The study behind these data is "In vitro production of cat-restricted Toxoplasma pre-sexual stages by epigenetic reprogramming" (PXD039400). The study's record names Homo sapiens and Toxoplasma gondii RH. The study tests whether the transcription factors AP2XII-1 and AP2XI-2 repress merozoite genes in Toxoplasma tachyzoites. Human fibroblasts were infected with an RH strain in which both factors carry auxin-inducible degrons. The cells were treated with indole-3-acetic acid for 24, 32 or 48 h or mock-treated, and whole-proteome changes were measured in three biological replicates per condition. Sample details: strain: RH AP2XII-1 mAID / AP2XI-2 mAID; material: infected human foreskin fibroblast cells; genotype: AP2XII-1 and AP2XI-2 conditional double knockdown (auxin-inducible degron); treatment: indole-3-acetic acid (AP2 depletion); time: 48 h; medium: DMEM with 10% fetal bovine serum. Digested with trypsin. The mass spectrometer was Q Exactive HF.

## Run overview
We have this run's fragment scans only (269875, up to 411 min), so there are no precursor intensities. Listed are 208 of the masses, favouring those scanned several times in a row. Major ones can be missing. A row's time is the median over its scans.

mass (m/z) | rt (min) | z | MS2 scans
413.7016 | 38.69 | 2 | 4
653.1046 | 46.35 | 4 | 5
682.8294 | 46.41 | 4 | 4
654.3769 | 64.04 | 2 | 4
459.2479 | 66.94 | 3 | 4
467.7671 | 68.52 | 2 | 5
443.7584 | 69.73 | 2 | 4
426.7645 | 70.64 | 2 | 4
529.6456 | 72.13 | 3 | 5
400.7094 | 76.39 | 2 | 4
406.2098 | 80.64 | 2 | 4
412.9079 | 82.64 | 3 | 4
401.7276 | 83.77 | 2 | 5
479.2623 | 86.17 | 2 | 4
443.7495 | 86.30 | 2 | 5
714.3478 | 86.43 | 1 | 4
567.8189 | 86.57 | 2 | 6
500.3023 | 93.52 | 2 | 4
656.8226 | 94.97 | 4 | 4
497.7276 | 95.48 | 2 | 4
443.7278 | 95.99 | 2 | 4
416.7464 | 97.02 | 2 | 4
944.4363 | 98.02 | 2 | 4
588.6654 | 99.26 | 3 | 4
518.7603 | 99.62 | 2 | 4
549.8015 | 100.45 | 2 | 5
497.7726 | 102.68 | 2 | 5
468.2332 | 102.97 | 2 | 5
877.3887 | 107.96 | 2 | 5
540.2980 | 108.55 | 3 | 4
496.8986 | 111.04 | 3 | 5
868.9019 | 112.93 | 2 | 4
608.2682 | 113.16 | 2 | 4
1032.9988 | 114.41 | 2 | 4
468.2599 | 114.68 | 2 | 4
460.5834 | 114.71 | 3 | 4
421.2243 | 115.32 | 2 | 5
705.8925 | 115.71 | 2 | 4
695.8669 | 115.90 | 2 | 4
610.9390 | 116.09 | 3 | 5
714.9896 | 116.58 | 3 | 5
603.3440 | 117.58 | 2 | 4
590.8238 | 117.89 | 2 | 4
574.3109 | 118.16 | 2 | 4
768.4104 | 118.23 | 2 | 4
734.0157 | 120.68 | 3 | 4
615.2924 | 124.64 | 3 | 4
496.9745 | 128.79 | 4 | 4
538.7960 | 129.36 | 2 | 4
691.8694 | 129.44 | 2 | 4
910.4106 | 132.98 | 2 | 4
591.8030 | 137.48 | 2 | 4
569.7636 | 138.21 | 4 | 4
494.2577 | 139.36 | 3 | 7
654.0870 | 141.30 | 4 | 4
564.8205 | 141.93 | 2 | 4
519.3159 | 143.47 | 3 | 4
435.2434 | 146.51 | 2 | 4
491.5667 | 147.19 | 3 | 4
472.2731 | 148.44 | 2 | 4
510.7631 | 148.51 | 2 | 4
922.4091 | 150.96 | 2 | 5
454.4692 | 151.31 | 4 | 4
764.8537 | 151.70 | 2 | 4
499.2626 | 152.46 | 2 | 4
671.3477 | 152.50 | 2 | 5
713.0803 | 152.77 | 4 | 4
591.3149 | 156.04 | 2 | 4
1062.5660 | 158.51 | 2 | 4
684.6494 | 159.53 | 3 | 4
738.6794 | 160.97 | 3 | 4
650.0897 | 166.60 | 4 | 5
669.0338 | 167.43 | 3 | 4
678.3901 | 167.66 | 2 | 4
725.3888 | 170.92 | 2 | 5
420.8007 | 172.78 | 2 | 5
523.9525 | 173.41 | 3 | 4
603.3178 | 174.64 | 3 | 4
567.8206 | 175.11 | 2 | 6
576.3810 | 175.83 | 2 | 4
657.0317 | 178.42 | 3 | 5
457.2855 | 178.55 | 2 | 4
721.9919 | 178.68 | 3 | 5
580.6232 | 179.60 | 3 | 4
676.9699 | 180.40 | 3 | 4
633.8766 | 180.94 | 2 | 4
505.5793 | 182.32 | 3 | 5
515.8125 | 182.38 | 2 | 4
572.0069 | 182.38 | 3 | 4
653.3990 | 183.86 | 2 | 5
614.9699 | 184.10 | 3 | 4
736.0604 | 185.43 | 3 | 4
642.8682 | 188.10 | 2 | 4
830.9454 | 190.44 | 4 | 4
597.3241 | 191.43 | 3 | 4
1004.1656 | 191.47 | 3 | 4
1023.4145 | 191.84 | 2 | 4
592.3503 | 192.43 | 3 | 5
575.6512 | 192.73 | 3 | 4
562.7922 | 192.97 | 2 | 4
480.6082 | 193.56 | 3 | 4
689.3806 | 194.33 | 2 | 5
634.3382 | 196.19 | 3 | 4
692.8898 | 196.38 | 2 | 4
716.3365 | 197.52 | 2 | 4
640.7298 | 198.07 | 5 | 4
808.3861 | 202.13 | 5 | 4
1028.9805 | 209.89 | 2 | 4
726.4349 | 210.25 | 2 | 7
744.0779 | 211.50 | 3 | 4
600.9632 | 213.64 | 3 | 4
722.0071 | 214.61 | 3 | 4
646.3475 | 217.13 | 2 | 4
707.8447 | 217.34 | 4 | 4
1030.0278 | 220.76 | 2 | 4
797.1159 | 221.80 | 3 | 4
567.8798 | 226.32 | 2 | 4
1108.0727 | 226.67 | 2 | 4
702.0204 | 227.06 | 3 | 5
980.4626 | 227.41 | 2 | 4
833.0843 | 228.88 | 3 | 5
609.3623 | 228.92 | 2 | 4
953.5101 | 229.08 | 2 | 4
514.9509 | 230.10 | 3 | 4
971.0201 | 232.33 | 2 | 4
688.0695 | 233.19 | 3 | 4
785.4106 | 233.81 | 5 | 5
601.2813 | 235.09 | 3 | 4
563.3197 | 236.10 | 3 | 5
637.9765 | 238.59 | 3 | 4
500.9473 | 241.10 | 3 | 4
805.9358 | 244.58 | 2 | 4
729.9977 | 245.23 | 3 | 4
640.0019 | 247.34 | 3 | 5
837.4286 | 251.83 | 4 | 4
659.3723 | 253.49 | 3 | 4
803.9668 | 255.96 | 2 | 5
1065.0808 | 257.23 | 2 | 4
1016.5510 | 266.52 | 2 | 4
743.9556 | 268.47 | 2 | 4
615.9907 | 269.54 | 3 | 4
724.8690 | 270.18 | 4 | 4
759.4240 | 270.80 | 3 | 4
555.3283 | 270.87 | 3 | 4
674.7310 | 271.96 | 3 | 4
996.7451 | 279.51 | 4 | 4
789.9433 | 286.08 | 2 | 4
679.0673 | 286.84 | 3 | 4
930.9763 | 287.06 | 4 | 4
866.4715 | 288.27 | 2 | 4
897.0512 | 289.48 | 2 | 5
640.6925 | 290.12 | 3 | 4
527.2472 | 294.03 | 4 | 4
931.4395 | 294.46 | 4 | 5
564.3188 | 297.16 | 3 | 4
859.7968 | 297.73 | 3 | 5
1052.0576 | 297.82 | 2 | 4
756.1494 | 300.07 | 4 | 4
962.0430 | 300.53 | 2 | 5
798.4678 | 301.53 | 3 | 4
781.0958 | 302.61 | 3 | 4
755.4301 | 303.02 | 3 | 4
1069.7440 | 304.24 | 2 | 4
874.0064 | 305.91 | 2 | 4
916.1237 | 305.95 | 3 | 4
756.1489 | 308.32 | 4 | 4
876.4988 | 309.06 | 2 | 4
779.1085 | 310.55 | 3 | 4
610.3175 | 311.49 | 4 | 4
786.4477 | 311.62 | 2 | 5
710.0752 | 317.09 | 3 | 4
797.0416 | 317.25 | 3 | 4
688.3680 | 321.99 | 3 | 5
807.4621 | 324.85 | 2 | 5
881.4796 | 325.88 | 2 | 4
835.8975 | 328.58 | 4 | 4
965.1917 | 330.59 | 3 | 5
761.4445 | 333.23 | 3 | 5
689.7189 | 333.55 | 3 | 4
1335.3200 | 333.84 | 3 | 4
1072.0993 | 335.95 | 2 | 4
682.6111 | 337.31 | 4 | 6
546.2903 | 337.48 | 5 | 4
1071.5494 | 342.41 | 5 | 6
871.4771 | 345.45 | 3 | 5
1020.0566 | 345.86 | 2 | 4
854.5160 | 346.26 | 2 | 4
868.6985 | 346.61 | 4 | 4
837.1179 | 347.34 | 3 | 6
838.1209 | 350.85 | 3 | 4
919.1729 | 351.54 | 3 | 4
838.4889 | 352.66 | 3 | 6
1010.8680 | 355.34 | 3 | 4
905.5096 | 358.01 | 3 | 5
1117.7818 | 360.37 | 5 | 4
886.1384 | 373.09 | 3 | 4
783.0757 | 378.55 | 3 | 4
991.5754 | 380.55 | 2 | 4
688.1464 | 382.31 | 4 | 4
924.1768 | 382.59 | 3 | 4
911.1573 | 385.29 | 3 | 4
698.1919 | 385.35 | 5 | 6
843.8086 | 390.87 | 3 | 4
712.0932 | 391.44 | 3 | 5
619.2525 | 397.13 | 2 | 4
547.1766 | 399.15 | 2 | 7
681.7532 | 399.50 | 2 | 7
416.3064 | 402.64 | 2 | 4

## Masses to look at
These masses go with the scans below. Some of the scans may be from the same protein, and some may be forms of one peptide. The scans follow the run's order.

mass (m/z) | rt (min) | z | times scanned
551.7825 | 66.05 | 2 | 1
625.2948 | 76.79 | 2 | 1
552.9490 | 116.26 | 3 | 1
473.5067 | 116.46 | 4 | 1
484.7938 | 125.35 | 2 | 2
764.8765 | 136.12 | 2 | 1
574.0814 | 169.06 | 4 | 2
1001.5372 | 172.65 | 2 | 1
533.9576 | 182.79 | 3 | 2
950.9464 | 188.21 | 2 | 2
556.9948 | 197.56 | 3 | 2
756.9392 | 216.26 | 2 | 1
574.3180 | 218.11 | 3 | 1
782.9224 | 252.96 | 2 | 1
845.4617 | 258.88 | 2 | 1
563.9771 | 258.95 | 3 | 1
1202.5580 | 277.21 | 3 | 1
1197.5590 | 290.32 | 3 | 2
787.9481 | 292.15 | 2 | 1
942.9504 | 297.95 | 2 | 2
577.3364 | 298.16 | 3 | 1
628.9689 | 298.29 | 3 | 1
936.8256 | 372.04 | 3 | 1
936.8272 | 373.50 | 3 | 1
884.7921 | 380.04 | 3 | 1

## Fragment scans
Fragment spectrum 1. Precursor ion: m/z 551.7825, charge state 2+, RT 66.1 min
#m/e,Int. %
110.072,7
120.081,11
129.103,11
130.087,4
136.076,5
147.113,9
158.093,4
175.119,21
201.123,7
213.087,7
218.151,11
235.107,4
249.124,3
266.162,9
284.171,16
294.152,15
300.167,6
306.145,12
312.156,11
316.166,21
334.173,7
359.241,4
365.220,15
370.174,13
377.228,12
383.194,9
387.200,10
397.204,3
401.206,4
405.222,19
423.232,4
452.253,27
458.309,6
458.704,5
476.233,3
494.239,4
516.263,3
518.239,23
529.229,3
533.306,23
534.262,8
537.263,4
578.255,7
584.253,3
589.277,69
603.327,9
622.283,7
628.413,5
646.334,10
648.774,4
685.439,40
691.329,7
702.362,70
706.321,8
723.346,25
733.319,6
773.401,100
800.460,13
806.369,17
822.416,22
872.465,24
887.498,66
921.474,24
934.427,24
Peaks accounted for: y1 +R at 175.12, y3 +PD at 387.20, y4 +M at 518.24, y5 +A at 589.28, y6 +I at 702.36, y7 +A at 773.40, y8 +V at 872.47, b4 at 401.21, y1-NH3 at 158.09, y3-NH3 at 370.17, b2-H2O at 213.09, b3-H2O at 312.16, b4-H2O at 383.19
Plausible peptides:
  ETVAIAMPDR (0.99)

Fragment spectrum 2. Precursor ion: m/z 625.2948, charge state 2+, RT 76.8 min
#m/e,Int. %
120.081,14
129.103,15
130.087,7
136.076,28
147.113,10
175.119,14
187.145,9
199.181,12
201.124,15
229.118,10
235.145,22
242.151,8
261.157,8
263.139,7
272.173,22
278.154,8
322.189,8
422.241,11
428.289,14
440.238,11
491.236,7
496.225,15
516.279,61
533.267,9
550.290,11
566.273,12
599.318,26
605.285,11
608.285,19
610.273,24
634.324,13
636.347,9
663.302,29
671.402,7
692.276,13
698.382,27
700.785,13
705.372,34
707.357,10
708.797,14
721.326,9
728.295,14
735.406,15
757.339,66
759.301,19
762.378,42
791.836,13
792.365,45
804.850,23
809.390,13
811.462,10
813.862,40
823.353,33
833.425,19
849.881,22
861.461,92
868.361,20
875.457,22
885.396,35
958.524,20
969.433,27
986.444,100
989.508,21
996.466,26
Peaks accounted for: y1 +K at 147.11, y2 +M at 278.15, y4 +SM at 496.23, y5 +N at 610.27, y6 +F at 757.34, y7 +Q at 885.40, y8 +T at 986.44, b2 +VY at 263.14, y1-H2O at 129.10, y1-NH3 at 130.09, a2 at 235.15, immonium F at 120.08, immonium Y at 136.08
Plausible peptides:
  VYTQFNSMMK at M+1 (0.99)

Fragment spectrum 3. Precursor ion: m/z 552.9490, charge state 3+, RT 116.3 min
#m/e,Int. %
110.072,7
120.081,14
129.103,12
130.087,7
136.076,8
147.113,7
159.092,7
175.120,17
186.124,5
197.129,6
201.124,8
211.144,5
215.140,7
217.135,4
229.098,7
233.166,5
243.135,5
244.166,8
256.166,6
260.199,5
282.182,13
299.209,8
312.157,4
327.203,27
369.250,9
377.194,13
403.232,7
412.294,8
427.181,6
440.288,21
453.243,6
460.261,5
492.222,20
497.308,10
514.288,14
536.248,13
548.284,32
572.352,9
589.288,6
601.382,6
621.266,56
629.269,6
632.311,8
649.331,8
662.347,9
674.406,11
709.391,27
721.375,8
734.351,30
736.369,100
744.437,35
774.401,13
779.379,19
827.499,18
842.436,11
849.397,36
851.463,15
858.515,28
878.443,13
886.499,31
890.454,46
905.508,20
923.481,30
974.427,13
Peaks accounted for: y1 +R at 175.12, y3 +MA at 377.19, y4 +D at 492.22, y5 +E at 621.27, y6 +I at 734.35, b5 at 497.31, b7 +PD at 709.39, b9 +VD at 923.48, b9-H2O++ at 453.24, b12-NH3++ at 632.31, internal PLA at 282.18, internal PDV at 312.16, internal PDVD at 427.18
Plausible peptides:
  KSPLAPDVDIEDMAR (0.99)

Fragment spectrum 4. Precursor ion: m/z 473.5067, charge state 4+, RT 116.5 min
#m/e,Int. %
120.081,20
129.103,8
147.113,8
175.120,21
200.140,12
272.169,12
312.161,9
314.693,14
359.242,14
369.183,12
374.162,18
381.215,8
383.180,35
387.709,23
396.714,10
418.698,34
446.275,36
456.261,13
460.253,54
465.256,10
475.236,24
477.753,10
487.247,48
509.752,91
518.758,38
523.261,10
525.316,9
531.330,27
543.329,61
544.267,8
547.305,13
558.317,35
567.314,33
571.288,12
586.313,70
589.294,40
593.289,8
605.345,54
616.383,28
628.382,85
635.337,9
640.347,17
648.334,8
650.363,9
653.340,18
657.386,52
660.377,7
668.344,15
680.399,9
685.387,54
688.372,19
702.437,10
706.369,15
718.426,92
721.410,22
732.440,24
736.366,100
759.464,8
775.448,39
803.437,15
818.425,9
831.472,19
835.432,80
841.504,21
Peaks accounted for: y1 +R at 175.12, y3 +AL at 359.24, y4 +S at 446.28, y5 +P at 543.33, y5++ at 272.17, b6++ at 383.18, b7++ +A at 418.70, b8++ +L at 475.24, b9++ +S at 518.76, y5-H2O at 525.32, y6-NH3 at 640.35, b9-H2O++ at 509.75, immonium F at 120.08
Plausible peptides:
  M[+15.9949]PHFVHALSVVNPSALR (0.99)
Likely interfering peptide: RGC[+57.0215]LVVFEGIDR, 3+, precursor 474.25. Ions: b3 at 374.16, y4 at 460.25, b4 at 487.25, b5 at 586.31, y5 at 589.29, b6 at 685.39, y6 at 736.37, y7 at 835.43

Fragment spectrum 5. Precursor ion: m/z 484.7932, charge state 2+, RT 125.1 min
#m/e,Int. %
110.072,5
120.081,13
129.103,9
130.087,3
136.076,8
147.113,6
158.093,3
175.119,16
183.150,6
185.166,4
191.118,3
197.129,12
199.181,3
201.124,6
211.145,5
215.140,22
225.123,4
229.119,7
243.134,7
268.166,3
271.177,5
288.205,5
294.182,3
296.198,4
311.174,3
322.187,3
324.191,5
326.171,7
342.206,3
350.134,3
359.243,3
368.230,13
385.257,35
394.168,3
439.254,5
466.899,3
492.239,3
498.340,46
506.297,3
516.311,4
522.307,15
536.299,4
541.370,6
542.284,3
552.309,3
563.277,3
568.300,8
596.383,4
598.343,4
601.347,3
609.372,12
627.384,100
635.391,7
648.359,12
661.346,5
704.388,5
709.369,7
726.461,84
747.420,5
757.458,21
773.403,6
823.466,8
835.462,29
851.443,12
Peaks accounted for: y1 +R at 175.12, y2 +L at 288.21, y3 +P at 385.26, y4 +L at 498.34, y5 +E at 627.38, y6 +V at 726.46, b2 +EL at 243.13, b3 +V at 342.21, y1-NH3 at 158.09, y2-NH3 at 271.18, y3-NH3 at 368.23, y5-H2O at 609.37, b2-H2O at 225.12, b3-H2O at 324.19, a2 at 215.14, internal LP-CO at 183.15, internal VE-CO at 201.12, internal LP at 211.15, internal VE at 229.12, internal VELP at 439.25
Plausible peptides:
  ELVELPLR (0.99)

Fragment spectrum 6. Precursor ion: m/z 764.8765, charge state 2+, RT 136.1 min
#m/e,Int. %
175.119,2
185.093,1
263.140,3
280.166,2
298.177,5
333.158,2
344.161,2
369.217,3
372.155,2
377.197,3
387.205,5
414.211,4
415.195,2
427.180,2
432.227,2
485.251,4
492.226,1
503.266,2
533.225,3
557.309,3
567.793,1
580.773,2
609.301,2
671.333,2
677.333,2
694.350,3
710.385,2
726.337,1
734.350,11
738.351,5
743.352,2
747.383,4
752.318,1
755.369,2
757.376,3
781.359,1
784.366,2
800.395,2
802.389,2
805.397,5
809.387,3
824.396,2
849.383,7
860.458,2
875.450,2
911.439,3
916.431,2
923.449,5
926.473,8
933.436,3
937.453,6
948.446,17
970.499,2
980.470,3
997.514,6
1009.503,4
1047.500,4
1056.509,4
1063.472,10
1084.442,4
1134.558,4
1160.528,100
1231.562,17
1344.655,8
Compared with scan 3, the neutral mass is about 128.09 Da lighter. The peaks in common include that scan's y1, y3, y4 and y6. Shifted by that mass: scan 3's b5 to 369.22 (b4 here).
Peaks accounted for: y1 +R at 175.12, y3 +MA at 377.20, y4 +D at 492.23, y6 +IE at 734.35, y7 +D at 849.38, y8 +V at 948.45, y9 +D at 1063.47, y10 +P at 1160.53, y10++ at 580.77, y11 +A at 1231.56, y12 +L at 1344.66, b2 +SP at 185.09, b3 +L at 298.18, b4 +A at 369.22, b3-H2O at 280.17
Plausible peptides:
  SPLAPDVDIEDMAR (0.90)
Likely interfering peptide: LALSYHDLGQFNQC[+57.0215]QTQLR, 3+, precursor 764.71. Ions: b7 at 800.40, y6 at 805.40, b9 at 970.50, y8 at 1047.50

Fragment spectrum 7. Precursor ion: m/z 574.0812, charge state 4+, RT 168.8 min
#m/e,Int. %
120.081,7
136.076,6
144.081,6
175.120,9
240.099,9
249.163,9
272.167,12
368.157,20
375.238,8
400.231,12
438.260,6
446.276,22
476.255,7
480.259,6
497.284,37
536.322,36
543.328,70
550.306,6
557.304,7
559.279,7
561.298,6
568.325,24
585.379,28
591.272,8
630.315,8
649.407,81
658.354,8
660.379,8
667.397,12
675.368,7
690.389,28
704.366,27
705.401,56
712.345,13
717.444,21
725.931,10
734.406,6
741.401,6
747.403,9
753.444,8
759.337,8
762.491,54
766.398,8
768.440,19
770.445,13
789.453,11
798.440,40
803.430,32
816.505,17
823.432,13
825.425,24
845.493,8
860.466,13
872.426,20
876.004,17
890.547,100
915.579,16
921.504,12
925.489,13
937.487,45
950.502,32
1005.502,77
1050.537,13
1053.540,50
Peaks accounted for: y1 +R at 175.12, y3 +VT at 375.24, y4 +A at 446.28, y5 +P at 543.33, y5++ at 272.17, y6 +D at 658.35, y13++ at 734.41, y15++ +GA at 798.44, b5 at 585.38, b13++ at 705.40, b16++ +ILD at 876.00, y12-NH3++ at 675.37, immonium F at 120.08
Plausible peptides:
  KPIFVIGATNRPDILDPAVTR (0.90)

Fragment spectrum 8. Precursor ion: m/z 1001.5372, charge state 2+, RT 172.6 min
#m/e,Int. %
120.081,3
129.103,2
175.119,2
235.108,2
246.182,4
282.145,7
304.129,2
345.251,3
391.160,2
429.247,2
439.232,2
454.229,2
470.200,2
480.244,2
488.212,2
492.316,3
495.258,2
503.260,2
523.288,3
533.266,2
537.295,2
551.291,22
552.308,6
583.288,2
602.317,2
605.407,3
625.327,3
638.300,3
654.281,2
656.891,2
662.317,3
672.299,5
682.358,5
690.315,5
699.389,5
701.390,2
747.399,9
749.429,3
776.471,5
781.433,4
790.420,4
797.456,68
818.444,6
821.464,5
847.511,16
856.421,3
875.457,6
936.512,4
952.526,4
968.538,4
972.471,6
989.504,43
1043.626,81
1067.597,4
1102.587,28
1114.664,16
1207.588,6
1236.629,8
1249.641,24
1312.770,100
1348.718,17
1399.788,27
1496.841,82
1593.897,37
Peaks accounted for: y2 +VK at 246.18, y3 +V at 345.25, y4 +F at 492.32, y5 +L at 605.41, y7 +GN at 776.47, y8 +A at 847.51, y10 +PV at 1043.63, y11 +A at 1114.66, y13 +PT at 1312.77, y13++ at 656.89, y14 +S at 1399.79, y15 +P at 1496.84, y16 +P at 1593.90, y16++ at 797.46, b2 +FS at 235.11, b7 at 690.32, y1-H2O at 129.10, b3-H2O at 304.13, b4-H2O at 391.16, b5-H2O at 488.21, b7-H2O at 672.30, a7 at 662.32, internal SPP at 282.15, internal PVAGN at 439.23, internal PSPTA at 454.23, internal PPSPT at 480.24, immonium F at 120.08
Plausible peptides:
  FSSSPPSPTAPVAGNLFVVK (0.99)

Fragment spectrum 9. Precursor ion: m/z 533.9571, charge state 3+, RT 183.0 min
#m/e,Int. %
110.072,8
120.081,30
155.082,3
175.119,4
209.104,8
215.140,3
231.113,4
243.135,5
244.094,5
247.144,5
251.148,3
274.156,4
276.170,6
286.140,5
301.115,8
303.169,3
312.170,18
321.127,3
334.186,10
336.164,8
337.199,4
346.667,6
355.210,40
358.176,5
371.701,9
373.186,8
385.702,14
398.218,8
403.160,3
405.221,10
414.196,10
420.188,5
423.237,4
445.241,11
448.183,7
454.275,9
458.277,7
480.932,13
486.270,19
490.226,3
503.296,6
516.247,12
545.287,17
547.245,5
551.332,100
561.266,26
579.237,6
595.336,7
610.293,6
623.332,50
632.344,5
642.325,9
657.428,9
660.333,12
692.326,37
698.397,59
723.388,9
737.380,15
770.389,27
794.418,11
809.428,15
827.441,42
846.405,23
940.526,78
Peaks accounted for: y3 +HAK at 355.21, y4 +V at 454.28, y5 +P at 551.33, y5++ at 276.17, y6 +F at 698.40, y7 +E at 827.44, y8 +L at 940.53, b3 +LGD at 286.14, b4 +Q at 414.20, b5 +F at 561.27, b6 +V at 660.33, y3-H2O at 337.20, y7-H2O at 809.43, y7-H2O++ at 405.22, b6-H2O at 642.33, a6 at 632.34, internal HA at 209.10, internal LE-CO at 215.14, internal LE at 243.14, internal DQ at 244.09, internal FV at 247.14, internal GDQ at 301.12, internal PVH at 334.19, internal GDQF at 448.18, internal DQFV at 490.23, immonium H at 110.07, immonium F at 120.08
Plausible peptides:
  LGDQFVLEFPVHAK (0.99)

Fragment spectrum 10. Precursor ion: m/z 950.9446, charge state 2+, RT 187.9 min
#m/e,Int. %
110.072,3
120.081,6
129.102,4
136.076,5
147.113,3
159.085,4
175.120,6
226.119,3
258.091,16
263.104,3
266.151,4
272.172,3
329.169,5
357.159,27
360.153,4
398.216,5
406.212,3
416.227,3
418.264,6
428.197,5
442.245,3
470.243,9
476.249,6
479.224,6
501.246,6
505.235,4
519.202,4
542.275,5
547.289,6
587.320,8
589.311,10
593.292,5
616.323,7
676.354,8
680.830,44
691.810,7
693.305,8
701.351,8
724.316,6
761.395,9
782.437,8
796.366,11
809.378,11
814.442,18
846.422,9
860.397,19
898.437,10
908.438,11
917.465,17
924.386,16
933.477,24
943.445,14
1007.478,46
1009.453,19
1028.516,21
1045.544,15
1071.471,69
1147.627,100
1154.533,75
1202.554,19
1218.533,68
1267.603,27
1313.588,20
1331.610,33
Peaks accounted for: y1 +K at 147.11, y4 +SIA at 418.26, y7 +EM[+15.9949]D at 809.38, y8 +D at 924.39, y9 +F at 1071.47, y10 +F at 1218.53, y11 +I at 1331.61, y1-H2O at 129.10, y8-CH4SO at 860.40, y10-CH4SO at 1154.53, y11-H2O at 1313.59, internal PC[+57.0215]V at 357.16, internal APC[+57.0215]V at 428.20, internal PC[+57.0215]VI at 470.24, immonium F at 120.08
Plausible peptides:
  AAAPC[+57.0215]VIFFDEM[+15.9949]DSIAK (0.90)

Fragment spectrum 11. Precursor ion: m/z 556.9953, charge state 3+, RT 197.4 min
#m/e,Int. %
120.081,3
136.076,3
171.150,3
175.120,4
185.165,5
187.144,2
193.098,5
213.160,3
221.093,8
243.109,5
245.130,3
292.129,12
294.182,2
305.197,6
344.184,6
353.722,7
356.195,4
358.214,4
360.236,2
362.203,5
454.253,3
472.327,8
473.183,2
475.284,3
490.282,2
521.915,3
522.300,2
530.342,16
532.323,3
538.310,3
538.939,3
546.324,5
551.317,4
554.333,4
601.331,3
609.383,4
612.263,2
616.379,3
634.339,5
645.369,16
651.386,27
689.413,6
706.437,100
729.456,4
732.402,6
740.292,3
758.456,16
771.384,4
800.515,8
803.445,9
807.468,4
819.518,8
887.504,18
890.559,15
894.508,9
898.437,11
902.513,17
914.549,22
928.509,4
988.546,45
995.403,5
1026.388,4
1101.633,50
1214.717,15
Peaks accounted for: y1 +R at 175.12, y3 +GK at 360.24, y5 +GI at 530.34, y6 +D at 645.37, y7 +I at 758.46, y8 +E at 887.50, y9 +T at 988.55, y10 +L at 1101.63, y10++ at 551.32, y11 +I at 1214.72, b2 +VI at 213.16, a2 at 185.17, internal LTE at 344.18, internal INQ at 356.20
Plausible peptides:
  VINQILTEIDGIGKR (0.99)

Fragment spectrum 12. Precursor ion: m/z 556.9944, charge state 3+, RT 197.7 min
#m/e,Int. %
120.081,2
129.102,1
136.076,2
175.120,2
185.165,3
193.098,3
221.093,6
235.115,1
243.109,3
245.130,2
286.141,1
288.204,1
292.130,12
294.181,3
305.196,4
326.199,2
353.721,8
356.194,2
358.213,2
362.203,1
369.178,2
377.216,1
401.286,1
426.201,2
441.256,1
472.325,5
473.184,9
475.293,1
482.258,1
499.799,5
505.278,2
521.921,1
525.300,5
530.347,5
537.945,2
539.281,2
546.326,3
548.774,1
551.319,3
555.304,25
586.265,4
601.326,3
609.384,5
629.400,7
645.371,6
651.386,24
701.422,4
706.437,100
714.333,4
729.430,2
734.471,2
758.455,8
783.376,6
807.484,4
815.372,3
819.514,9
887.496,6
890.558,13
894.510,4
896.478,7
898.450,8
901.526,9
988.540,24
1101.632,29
The same precursor as scan 11 and at about the same time. Recurring here: scan 11's y1, y5, y6, y7, y8, y9, y10 and y10++.
Peaks accounted for: y1 +R at 175.12, y5 at 530.35, y6 +D at 645.37, y7 +I at 758.46, y8 +E at 887.50, y9 +T at 988.54, y10 +L at 1101.63, y10++ at 551.32, a2 at 185.17, internal IDG at 286.14, internal INQ at 356.19
Plausible peptides:
  VINQILTEIDGIGKR (0.99)

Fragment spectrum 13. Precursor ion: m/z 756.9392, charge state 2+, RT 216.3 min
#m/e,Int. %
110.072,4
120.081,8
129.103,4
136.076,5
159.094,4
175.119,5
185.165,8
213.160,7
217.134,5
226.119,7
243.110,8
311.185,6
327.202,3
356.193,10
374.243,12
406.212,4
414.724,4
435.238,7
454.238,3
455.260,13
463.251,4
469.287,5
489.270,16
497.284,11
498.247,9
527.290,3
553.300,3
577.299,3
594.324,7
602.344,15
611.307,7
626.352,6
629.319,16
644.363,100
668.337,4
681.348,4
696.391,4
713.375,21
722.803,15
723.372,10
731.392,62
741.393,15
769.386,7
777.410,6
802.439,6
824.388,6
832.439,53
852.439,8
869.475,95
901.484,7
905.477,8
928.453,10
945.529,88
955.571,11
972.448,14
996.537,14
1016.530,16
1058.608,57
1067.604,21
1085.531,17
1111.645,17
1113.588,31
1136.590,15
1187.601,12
Compared with scan 12, this peptide measures about 156.10 Da lighter. Moved by the same mass: scan 12's y5 to 374.24 (y4 here), y6 to 489.27 (y5 here), y7 to 602.34 (y6 here), y8 to 731.39 (y7 here), y9 to 832.44 (y8 here).
Peaks accounted for: y4 at 374.24, y5 +D at 489.27, y6 +I at 602.34, y7 +E at 731.39, y8 +T at 832.44, y9 +L at 945.53, y10 +I at 1058.61, b2 +VI at 213.16, b3 +N at 327.20, b4 +Q at 455.26, y1-H2O at 129.10, y7-H2O at 713.38, a2 at 185.17, internal INQ at 356.19
Plausible peptides:
  VINQILTEIDGIGK (0.99)
Likely interfering peptide: FVLHFSPPAASPFPQPSLAEK, 3+, precursor 756.40. Ions: b4 at 497.28, y6 at 644.36, y8 at 869.48, y10 at 1113.59

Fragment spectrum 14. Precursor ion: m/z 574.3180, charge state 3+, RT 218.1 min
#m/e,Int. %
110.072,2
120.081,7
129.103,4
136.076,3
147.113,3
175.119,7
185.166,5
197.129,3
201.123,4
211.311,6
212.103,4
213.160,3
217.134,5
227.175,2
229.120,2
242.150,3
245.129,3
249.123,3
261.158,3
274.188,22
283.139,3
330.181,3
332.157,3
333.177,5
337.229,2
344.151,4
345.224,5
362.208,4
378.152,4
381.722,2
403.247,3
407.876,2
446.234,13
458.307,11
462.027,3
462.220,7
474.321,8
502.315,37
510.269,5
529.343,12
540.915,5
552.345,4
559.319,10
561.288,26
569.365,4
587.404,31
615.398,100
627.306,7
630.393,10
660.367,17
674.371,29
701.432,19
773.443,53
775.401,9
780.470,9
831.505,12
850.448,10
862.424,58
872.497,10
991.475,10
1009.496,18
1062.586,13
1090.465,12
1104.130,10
Peaks accounted for: y1 +R at 175.12, y2 +V at 274.19, y4 +GD at 446.23, y5 +L at 559.32, y6 +T at 660.37, y7 +D at 775.40, y8 +S at 862.42, y9 +F at 1009.50, b3 +RVF at 403.25, b4 +V at 502.32, b5 +L at 615.40, y9-H2O at 991.48, a4 at 474.32, a5 at 587.40, internal VL-CO at 185.17, internal VL at 213.16, internal PF-CO at 217.13, internal PF at 245.13, immonium F at 120.08
Plausible peptides:
  RVFVLPFSDTLGDVR (0.99)
Likely interfering peptide: QLLLTPNAVVIVEDAK, 3+, precursor 575.01. Ions: y1 at 147.11, b2 at 242.15, y3 at 333.18, y4 at 462.22, y5 at 561.29, b5 at 569.37, y6 at 674.37, y7 at 773.44

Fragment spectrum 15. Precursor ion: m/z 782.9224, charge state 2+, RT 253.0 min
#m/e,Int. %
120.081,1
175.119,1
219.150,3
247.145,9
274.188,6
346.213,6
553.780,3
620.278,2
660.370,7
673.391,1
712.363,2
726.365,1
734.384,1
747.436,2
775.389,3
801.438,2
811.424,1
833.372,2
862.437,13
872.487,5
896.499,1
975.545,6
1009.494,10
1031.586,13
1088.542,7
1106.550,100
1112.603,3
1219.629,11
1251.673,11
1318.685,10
Relative to scan 14, this peptide measures about 156.10 Da lighter. Recurring here: scan 14's y1, y2, y6, y7, y8 and y9. Shifted by that mass: that scan's b3 to 247.15 (b2 here), b4 to 346.21 (b3 here).
Peaks accounted for: y1 +R at 175.12, y2 +V at 274.19, y6 at 660.37, y7 +D at 775.39, y8 +S at 862.44, y9 +F at 1009.49, y10 +P at 1106.55, y10++ at 553.78, y11 +L at 1219.63, y12 +V at 1318.69, b2 +VF at 247.15, b3 +V at 346.21, y10-H2O at 1088.54, a2 at 219.15, immonium F at 120.08
Plausible peptides:
  VFVLPFSDTLGDVR (0.99)

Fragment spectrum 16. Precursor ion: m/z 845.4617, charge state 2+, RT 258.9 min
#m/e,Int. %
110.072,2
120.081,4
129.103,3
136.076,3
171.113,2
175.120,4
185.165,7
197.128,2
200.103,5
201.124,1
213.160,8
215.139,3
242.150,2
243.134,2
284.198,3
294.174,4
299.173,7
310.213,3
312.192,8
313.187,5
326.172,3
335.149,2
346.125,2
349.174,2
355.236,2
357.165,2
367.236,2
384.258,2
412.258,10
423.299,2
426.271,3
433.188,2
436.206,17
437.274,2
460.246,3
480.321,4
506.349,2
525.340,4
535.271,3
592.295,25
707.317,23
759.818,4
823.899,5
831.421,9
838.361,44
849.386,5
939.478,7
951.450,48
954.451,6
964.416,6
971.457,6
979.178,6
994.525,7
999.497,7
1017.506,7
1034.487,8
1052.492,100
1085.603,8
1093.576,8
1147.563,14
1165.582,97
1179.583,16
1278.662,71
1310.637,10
Peaks accounted for: y3 +SDK at 349.17, y4 +S at 436.21, y5 +V at 535.27, y6 +G at 592.30, y7 +D at 707.32, y8 +M at 838.36, y9 +L at 951.45, y10 +T at 1052.49, y11 +L at 1165.58, y12 +L at 1278.66, b2 +IV at 213.16, b3 +A at 284.20, b4 +Q at 412.26, b5 +L at 525.34, y1-H2O at 129.10, y10-H2O at 1034.49, y11-H2O at 1147.56, a2 at 185.17, internal VA at 171.11, internal LT-H2O at 197.13, internal AQ at 200.10, internal LT at 215.14, internal QL at 242.15, internal VAQ at 299.17, internal AQL at 313.19, internal QLL at 355.24, internal AQLL at 426.27
Plausible peptides:
  IVAQLLTLMDGVSSDK (0.99)

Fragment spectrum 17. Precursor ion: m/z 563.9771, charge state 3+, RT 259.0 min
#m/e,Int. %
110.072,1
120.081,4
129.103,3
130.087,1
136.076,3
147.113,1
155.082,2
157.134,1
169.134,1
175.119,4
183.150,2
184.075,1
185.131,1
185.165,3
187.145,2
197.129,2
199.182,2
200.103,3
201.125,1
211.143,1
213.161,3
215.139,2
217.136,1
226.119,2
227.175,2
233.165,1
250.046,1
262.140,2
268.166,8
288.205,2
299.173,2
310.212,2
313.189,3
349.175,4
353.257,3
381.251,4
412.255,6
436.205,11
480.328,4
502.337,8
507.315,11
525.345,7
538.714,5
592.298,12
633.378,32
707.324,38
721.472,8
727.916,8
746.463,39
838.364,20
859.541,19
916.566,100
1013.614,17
The same neutral mass as scan 16, in a different charge state and at about the same time. The peaks in common include that scan's b2, b4, b5, y3, y4, y6, y7 and y8.
Peaks accounted for: y1 +K at 147.11, y2 +D at 262.14, y3 +S at 349.18, y4 +S at 436.21, y6 +GV at 592.30, y7 +D at 707.32, y8 +M at 838.36, b2 +IV at 213.16, b4 +AQ at 412.26, b5 +L at 525.35, y1-H2O at 129.10, y1-NH3 at 130.09, a2 at 185.17, internal VAQ at 299.17, internal AQL at 313.19
Plausible peptides:
  IVAQLLTLMDGVSSDK (0.99)
Likely interfering peptide: LPGLLMTIIR, 2+, precursor 563.86. Ions: y1 at 175.12, b2 at 211.14, b3 at 268.17, y2 at 288.21, b4 at 381.25, y4 at 502.34, y5 at 633.38, y6 at 746.46, y7 at 859.54, y8 at 916.57

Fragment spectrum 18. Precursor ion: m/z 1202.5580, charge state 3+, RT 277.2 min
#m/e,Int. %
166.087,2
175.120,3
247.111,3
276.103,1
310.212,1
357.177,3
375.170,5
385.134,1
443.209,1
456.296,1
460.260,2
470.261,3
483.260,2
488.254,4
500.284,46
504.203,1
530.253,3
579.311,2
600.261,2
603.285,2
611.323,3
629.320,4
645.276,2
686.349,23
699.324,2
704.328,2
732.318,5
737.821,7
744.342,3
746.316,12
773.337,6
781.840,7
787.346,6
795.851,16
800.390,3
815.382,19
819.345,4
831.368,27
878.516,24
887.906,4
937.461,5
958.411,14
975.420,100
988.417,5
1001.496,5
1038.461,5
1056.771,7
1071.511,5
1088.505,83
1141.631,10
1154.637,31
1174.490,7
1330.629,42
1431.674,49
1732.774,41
Peaks accounted for: y1 +R at 175.12, y4 +PLD at 500.28, y5 +E at 629.32, y6 +G at 686.35, y7 +E at 815.38, y8 +C[+57.0215] at 975.42, y9 +I at 1088.51, y11 +EL at 1330.63, y12 +T at 1431.67, y15 +DDA at 1732.77, b2 +VM[+15.9949] at 247.11, b3 +Q at 375.17, b4 +I at 488.25, b5 +D at 603.29, b6 +T at 704.33, b7 +D at 819.35, b13++ at 746.32, b14++ +V at 795.85, b15++ +A at 831.37, b16++ +L at 887.91, y4-NH3 at 483.26, y5-H2O at 611.32, b14-NH3++ at 787.35, a4 at 460.26, internal M[+15.9949]Q at 276.10, internal QID at 357.18
Plausible peptides:
  VM[+15.9949]QIDTDGKDDQEVALVDDATELIC[+57.0215]EGEPLDR (0.99)

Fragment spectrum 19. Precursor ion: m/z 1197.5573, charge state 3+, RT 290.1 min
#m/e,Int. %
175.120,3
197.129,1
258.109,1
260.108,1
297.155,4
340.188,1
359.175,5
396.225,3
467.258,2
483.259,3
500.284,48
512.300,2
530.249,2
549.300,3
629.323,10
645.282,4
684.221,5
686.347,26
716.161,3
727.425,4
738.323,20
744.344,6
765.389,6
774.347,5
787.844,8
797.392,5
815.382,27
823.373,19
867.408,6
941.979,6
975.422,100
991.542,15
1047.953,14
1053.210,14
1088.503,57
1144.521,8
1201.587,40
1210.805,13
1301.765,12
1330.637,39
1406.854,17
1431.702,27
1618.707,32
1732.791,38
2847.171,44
Peaks accounted for: y1 +R at 175.12, y4 +PLD at 500.28, y5 +E at 629.32, y6 +G at 686.35, y7 +E at 815.38, y8 +C[+57.0215] at 975.42, y9 +I at 1088.50, y10 +L at 1201.59, y11 +E at 1330.64, y12 +T at 1431.70, y15 +DDA at 1732.79, b3 +VMQ at 359.18, b13++ at 738.32, b14++ +V at 787.84, b15++ +A at 823.37, y4-NH3 at 483.26, y7-H2O at 797.39, internal QE at 258.11, internal MQ at 260.11, internal EPL at 340.19
Plausible peptides:
  VMQIDTDGKDDQEVALVDDATELIC[+57.0215]EGEPLDR at M+1 (0.90)

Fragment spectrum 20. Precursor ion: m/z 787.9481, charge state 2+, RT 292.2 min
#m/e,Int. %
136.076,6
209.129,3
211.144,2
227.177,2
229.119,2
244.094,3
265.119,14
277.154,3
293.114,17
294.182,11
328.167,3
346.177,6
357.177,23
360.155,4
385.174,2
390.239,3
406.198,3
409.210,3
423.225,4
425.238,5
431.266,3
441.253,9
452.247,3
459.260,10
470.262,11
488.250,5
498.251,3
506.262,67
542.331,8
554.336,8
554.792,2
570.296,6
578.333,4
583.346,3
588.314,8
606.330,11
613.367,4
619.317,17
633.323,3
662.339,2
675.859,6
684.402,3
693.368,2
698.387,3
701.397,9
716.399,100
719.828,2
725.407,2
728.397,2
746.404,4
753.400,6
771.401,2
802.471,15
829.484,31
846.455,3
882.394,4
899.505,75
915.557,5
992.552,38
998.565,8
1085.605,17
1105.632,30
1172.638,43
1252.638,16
Peaks accounted for: y2 +FK at 294.18, y3 +D at 409.21, y4 +P at 506.26, y6 +PL at 716.40, y7 +I at 829.48, y8 +Y at 992.55, y9 +L at 1105.63, b2 +LD at 229.12, b3 +Q at 357.18, b4 +L at 470.26, b5 +L at 583.35, b6 +Y at 746.40, y2-NH3 at 277.15, y4-H2O at 488.25, y6-H2O at 698.39, b4-H2O at 452.25, b6-H2O at 728.40, internal IP at 211.14, internal LL at 227.18, internal DQ at 244.09, internal PDF at 360.16, internal LLY at 390.24, internal PLPD at 423.23, internal PLPDF at 570.30, immonium Y at 136.08
Plausible peptides:
  LDQLLYIPLPDFK (0.99)

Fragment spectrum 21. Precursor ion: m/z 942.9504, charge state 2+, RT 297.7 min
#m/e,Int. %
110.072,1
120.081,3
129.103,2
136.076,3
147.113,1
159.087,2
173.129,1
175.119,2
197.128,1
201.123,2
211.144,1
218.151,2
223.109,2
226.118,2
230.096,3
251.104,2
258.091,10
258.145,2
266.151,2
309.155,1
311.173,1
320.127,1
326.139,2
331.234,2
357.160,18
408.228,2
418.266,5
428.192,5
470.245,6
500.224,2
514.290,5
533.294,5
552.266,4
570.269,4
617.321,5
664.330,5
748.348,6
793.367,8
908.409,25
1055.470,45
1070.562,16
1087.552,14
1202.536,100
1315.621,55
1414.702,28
Against scan 10, the neutral mass is about 15.99 Da lighter. Recurring here: scan 10's y1 and y4. Shifted by that mass: scan 10's y8 to 908.41, y9 to 1055.47, y10 to 1202.54, y11 to 1315.62.
Peaks accounted for: y1 +K at 147.11, y2 +A at 218.15, y3 +I at 331.23, y4 +S at 418.27, y5 +D at 533.29, y6 +M at 664.33, y7 +E at 793.37, y8 +D at 908.41, y9 +F at 1055.47, y10 +F at 1202.54, y11 +I at 1315.62, y12 +V at 1414.70, b4 at 311.17, b6 +C[+57.0215]V at 570.27, y1-H2O at 129.10, y2-NH3 at 201.12, b6-H2O at 552.27, internal PC[+57.0215]-CO at 230.10, internal PC[+57.0215] at 258.09, internal PC[+57.0215]V at 357.16, internal IFF at 408.23, internal PC[+57.0215]VI at 470.25, immonium F at 120.08
Plausible peptides:
  AAAPC[+57.0215]VIFFDEMDSIAK (0.99)

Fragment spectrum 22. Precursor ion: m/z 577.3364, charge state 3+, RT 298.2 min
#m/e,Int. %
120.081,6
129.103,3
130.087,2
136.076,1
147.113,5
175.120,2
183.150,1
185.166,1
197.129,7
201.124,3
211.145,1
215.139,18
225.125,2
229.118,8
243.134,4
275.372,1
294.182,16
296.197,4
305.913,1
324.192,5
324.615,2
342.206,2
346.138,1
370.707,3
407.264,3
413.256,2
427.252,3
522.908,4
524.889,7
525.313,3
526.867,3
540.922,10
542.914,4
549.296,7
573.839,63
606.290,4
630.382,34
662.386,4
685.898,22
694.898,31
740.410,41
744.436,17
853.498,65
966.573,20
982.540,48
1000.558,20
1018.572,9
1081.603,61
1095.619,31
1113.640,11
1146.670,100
Compared with scan 5, this peptide measures about 761.42 Da heavier. Shared peaks include scan 5's b2 and b3. Shifted by that mass: scan 5's y3 to 1146.67 (y9 here).
Peaks accounted for: y1 +K at 147.11, y2 +F at 294.18, y3 +I at 407.26, y8++ at 525.31, y9 +P at 1146.67, y9++ at 573.84, y10++ +L at 630.38, y11++ +E at 694.90, y12++ +V at 744.44, b2 +EL at 243.13, b3 +V at 342.21, y1-H2O at 129.10, y1-NH3 at 130.09, y11-H2O++ at 685.90, b2-H2O at 225.13, b3-H2O at 324.19, a2 at 215.14, internal LP-CO at 183.15, internal VE-CO at 201.12, internal LP at 211.15, internal VE at 229.12, internal PLRFPE at 740.41, immonium F at 120.08
Plausible peptides:
  ELVELPLRFPEIFK (0.99)

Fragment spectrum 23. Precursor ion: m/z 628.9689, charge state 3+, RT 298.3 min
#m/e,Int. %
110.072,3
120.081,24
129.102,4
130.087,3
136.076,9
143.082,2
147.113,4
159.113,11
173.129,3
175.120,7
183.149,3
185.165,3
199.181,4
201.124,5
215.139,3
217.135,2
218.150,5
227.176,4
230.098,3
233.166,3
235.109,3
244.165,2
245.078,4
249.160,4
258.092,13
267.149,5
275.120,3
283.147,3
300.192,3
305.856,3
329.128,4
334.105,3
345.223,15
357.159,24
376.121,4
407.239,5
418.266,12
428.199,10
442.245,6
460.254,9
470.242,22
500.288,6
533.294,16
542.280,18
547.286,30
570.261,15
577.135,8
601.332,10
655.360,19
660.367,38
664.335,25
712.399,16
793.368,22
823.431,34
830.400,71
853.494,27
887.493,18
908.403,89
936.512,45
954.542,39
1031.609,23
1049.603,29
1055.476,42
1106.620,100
Same neutral mass as scan 21, at another charge. The peaks in common include that scan's y1, y2, y4, y5, y6, y7, y8 and y9.
Peaks accounted for: y1 +K at 147.11, y2 +A at 218.15, y4 +SI at 418.27, y5 +D at 533.29, y5++ at 267.15, y6 +M at 664.34, y7 +E at 793.37, y8 +D at 908.40, y9 +F at 1055.48, b2 +AA at 143.08, b6 at 570.26, y1-H2O at 129.10, y1-NH3 at 130.09, y2-NH3 at 201.12, a6 at 542.28, internal APC[+57.0215] at 329.13, internal MDS at 334.11, internal PC[+57.0215]V at 357.16, internal APC[+57.0215]V at 428.20, internal PC[+57.0215]VI at 470.24, immonium F at 120.08
Plausible peptides:
  AAAPC[+57.0215]VIFFDEMDSIAK (0.99)

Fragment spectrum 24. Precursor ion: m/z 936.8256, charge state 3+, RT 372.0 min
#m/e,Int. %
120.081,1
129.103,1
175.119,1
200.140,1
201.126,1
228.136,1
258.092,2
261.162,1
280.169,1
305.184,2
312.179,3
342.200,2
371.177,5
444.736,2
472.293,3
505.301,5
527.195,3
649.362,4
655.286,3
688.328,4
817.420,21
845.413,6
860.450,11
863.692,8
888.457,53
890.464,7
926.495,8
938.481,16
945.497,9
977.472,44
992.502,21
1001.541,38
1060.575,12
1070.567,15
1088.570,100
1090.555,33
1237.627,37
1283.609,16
Peaks accounted for: y3 +ASK at 305.18, y5 +SI at 505.30, y9 at 977.47, y10 +I at 1090.56, y11 +F at 1237.63, b7 at 817.42, b8 +A at 888.46, b8++ at 444.74, b9 +L at 1001.54, b10 +S at 1088.57, y1-H2O at 129.10, y4-NH3++ at 201.13, y8-NH3 at 845.41, b10-H2O at 1070.57, a10 at 1060.58, internal PC[+57.0215] at 258.09, internal IF at 261.16, internal PC[+57.0215]L at 371.18, immonium F at 120.08
Plausible peptides:
  RIFEEAAALSPC[+57.0215]LLFIDEIDSIASK (0.90)

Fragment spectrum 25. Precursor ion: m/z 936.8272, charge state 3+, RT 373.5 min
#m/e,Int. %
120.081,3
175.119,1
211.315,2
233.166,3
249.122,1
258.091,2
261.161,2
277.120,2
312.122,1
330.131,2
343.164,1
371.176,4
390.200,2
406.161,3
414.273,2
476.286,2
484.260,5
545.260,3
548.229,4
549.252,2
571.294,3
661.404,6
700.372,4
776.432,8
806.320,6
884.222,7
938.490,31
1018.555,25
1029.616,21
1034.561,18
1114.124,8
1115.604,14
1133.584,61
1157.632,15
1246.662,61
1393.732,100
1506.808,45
Peaks accounted for: y1 +R at 175.12, y6 at 661.40, y7 +D at 776.43, y9 +EI at 1018.56, y10 +D at 1133.58, y11 +I at 1246.66, y12 +F at 1393.73, y13 +L at 1506.81, b2 +IF at 261.16, b3 +E at 390.20, a2 at 233.17, internal FE-CO at 249.12, internal PC[+57.0215] at 258.09, internal FE at 277.12, internal EEA-H2O at 312.12, internal EEA at 330.13, internal EAAA at 343.16, internal PC[+57.0215]L at 371.18, internal FEE at 406.16, internal PC[+57.0215]LL at 484.26, immonium F at 120.08
Plausible peptides:
  IFEEAAALSPC[+57.0215]LLFIDEIDSIASKR (0.90)

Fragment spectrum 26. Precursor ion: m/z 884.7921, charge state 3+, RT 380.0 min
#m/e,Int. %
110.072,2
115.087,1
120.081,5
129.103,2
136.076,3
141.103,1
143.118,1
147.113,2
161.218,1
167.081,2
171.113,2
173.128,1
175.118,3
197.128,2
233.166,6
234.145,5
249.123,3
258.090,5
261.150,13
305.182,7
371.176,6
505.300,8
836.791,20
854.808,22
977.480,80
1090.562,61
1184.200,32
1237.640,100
Relative to scan 24, the neutral mass is about 156.10 Da lighter. Shared peaks include that scan's y3, y5, y9, y10 and y11.
Peaks accounted for: y1 +K at 147.11, y2 +S at 234.15, y3 +A at 305.18, y5 +SI at 505.30, y9 at 977.48, y10 +I at 1090.56, y11 +F at 1237.64, y1-H2O at 129.10, a2 at 233.17, internal PC[+57.0215] at 258.09, internal PC[+57.0215]L at 371.18, immonium F at 120.08
Plausible peptides:
  IFEEAAALSPC[+57.0215]LLFIDEIDSIASK (0.90)

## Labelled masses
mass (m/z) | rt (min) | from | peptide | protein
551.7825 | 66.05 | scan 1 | ETVAIAMPDR | Cell division protein 48, putative (V5B144)
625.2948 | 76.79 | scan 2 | VYTQFNSMMK at M+1 | Cell division protein 48, putative (V5B144)
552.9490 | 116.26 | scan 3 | KSPLAPDVDIEDMAR | Cell division protein 48, putative (V5B144)
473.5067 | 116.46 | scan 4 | M[+15.9949]PHFVHALSVVNPSALR | Cell division protein 48, putative (V5B144)
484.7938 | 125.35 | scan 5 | ELVELPLR | Cell division protein 48, putative (V5B144)
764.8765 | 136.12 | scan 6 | SPLAPDVDIEDMAR | Cell division protein 48, putative (V5B144)
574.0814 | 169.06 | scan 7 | KPIFVIGATNRPDILDPAVTR | Cell division protein 48, putative (V5B144)
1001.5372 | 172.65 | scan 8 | FSSSPPSPTAPVAGNLFVVK | Cell division protein 48, putative (V5B144)
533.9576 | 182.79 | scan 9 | LGDQFVLEFPVHAK | Cell division protein 48, putative (V5B144)
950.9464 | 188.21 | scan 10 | AAAPC[+57.0215]VIFFDEM[+15.9949]DSIAK | Cell division protein 48, putative (V5B144)
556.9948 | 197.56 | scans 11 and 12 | VINQILTEIDGIGKR | Cell division protein 48, putative (V5B144)
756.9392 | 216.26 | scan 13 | VINQILTEIDGIGK | Cell division protein 48, putative (V5B144)
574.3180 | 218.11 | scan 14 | RVFVLPFSDTLGDVR | Cell division protein 48, putative (V5B144)
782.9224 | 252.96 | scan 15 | VFVLPFSDTLGDVR | Cell division protein 48, putative (V5B144)
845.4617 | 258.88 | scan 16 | IVAQLLTLMDGVSSDK | Cell division protein 48, putative (V5B144)
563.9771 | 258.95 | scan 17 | IVAQLLTLMDGVSSDK | Cell division protein 48, putative (V5B144)
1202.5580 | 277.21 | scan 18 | VM[+15.9949]QIDTDGKDDQEVALVDDATELIC[+57.0215]EGEPLDR | Cell division protein 48, putative (V5B144)
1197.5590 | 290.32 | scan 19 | VMQIDTDGKDDQEVALVDDATELIC[+57.0215]EGEPLDR at M+1 | Cell division protein 48, putative (V5B144)
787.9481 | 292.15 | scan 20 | LDQLLYIPLPDFK | Cell division protein 48, putative (V5B144)
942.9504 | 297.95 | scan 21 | AAAPC[+57.0215]VIFFDEMDSIAK | Cell division protein 48, putative (V5B144)
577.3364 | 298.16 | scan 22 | ELVELPLRFPEIFK | Cell division protein 48, putative (V5B144)
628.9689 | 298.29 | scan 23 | AAAPC[+57.0215]VIFFDEMDSIAK | Cell division protein 48, putative (V5B144)
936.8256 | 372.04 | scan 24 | RIFEEAAALSPC[+57.0215]LLFIDEIDSIASK | Cell division protein 48, putative (V5B144)
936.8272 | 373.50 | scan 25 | IFEEAAALSPC[+57.0215]LLFIDEIDSIASKR | Cell division protein 48, putative (V5B144)
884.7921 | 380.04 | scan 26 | IFEEAAALSPC[+57.0215]LLFIDEIDSIASK | Cell division protein 48, putative (V5B144)

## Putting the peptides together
- Scans 1, 2, 3, 4, 5, 6, 7, 8, 9, 10, 11, 12, 13, 14, 15, 16, 17, 18, 19, 20, 21, 22, 23, 24, 25 and 26: 21 peptides of Cell division protein 48, putative (BN1205_058910, V5B144, Toxoplasma gondii). These scans cover residues 231-250, 287-296, 334-348, 386-399, 412-443, 469-482, 539-564, 575-590, 700-716, 819-835, 851-886, 890-902, 914-928 and 998-1007 of its 1044 residues.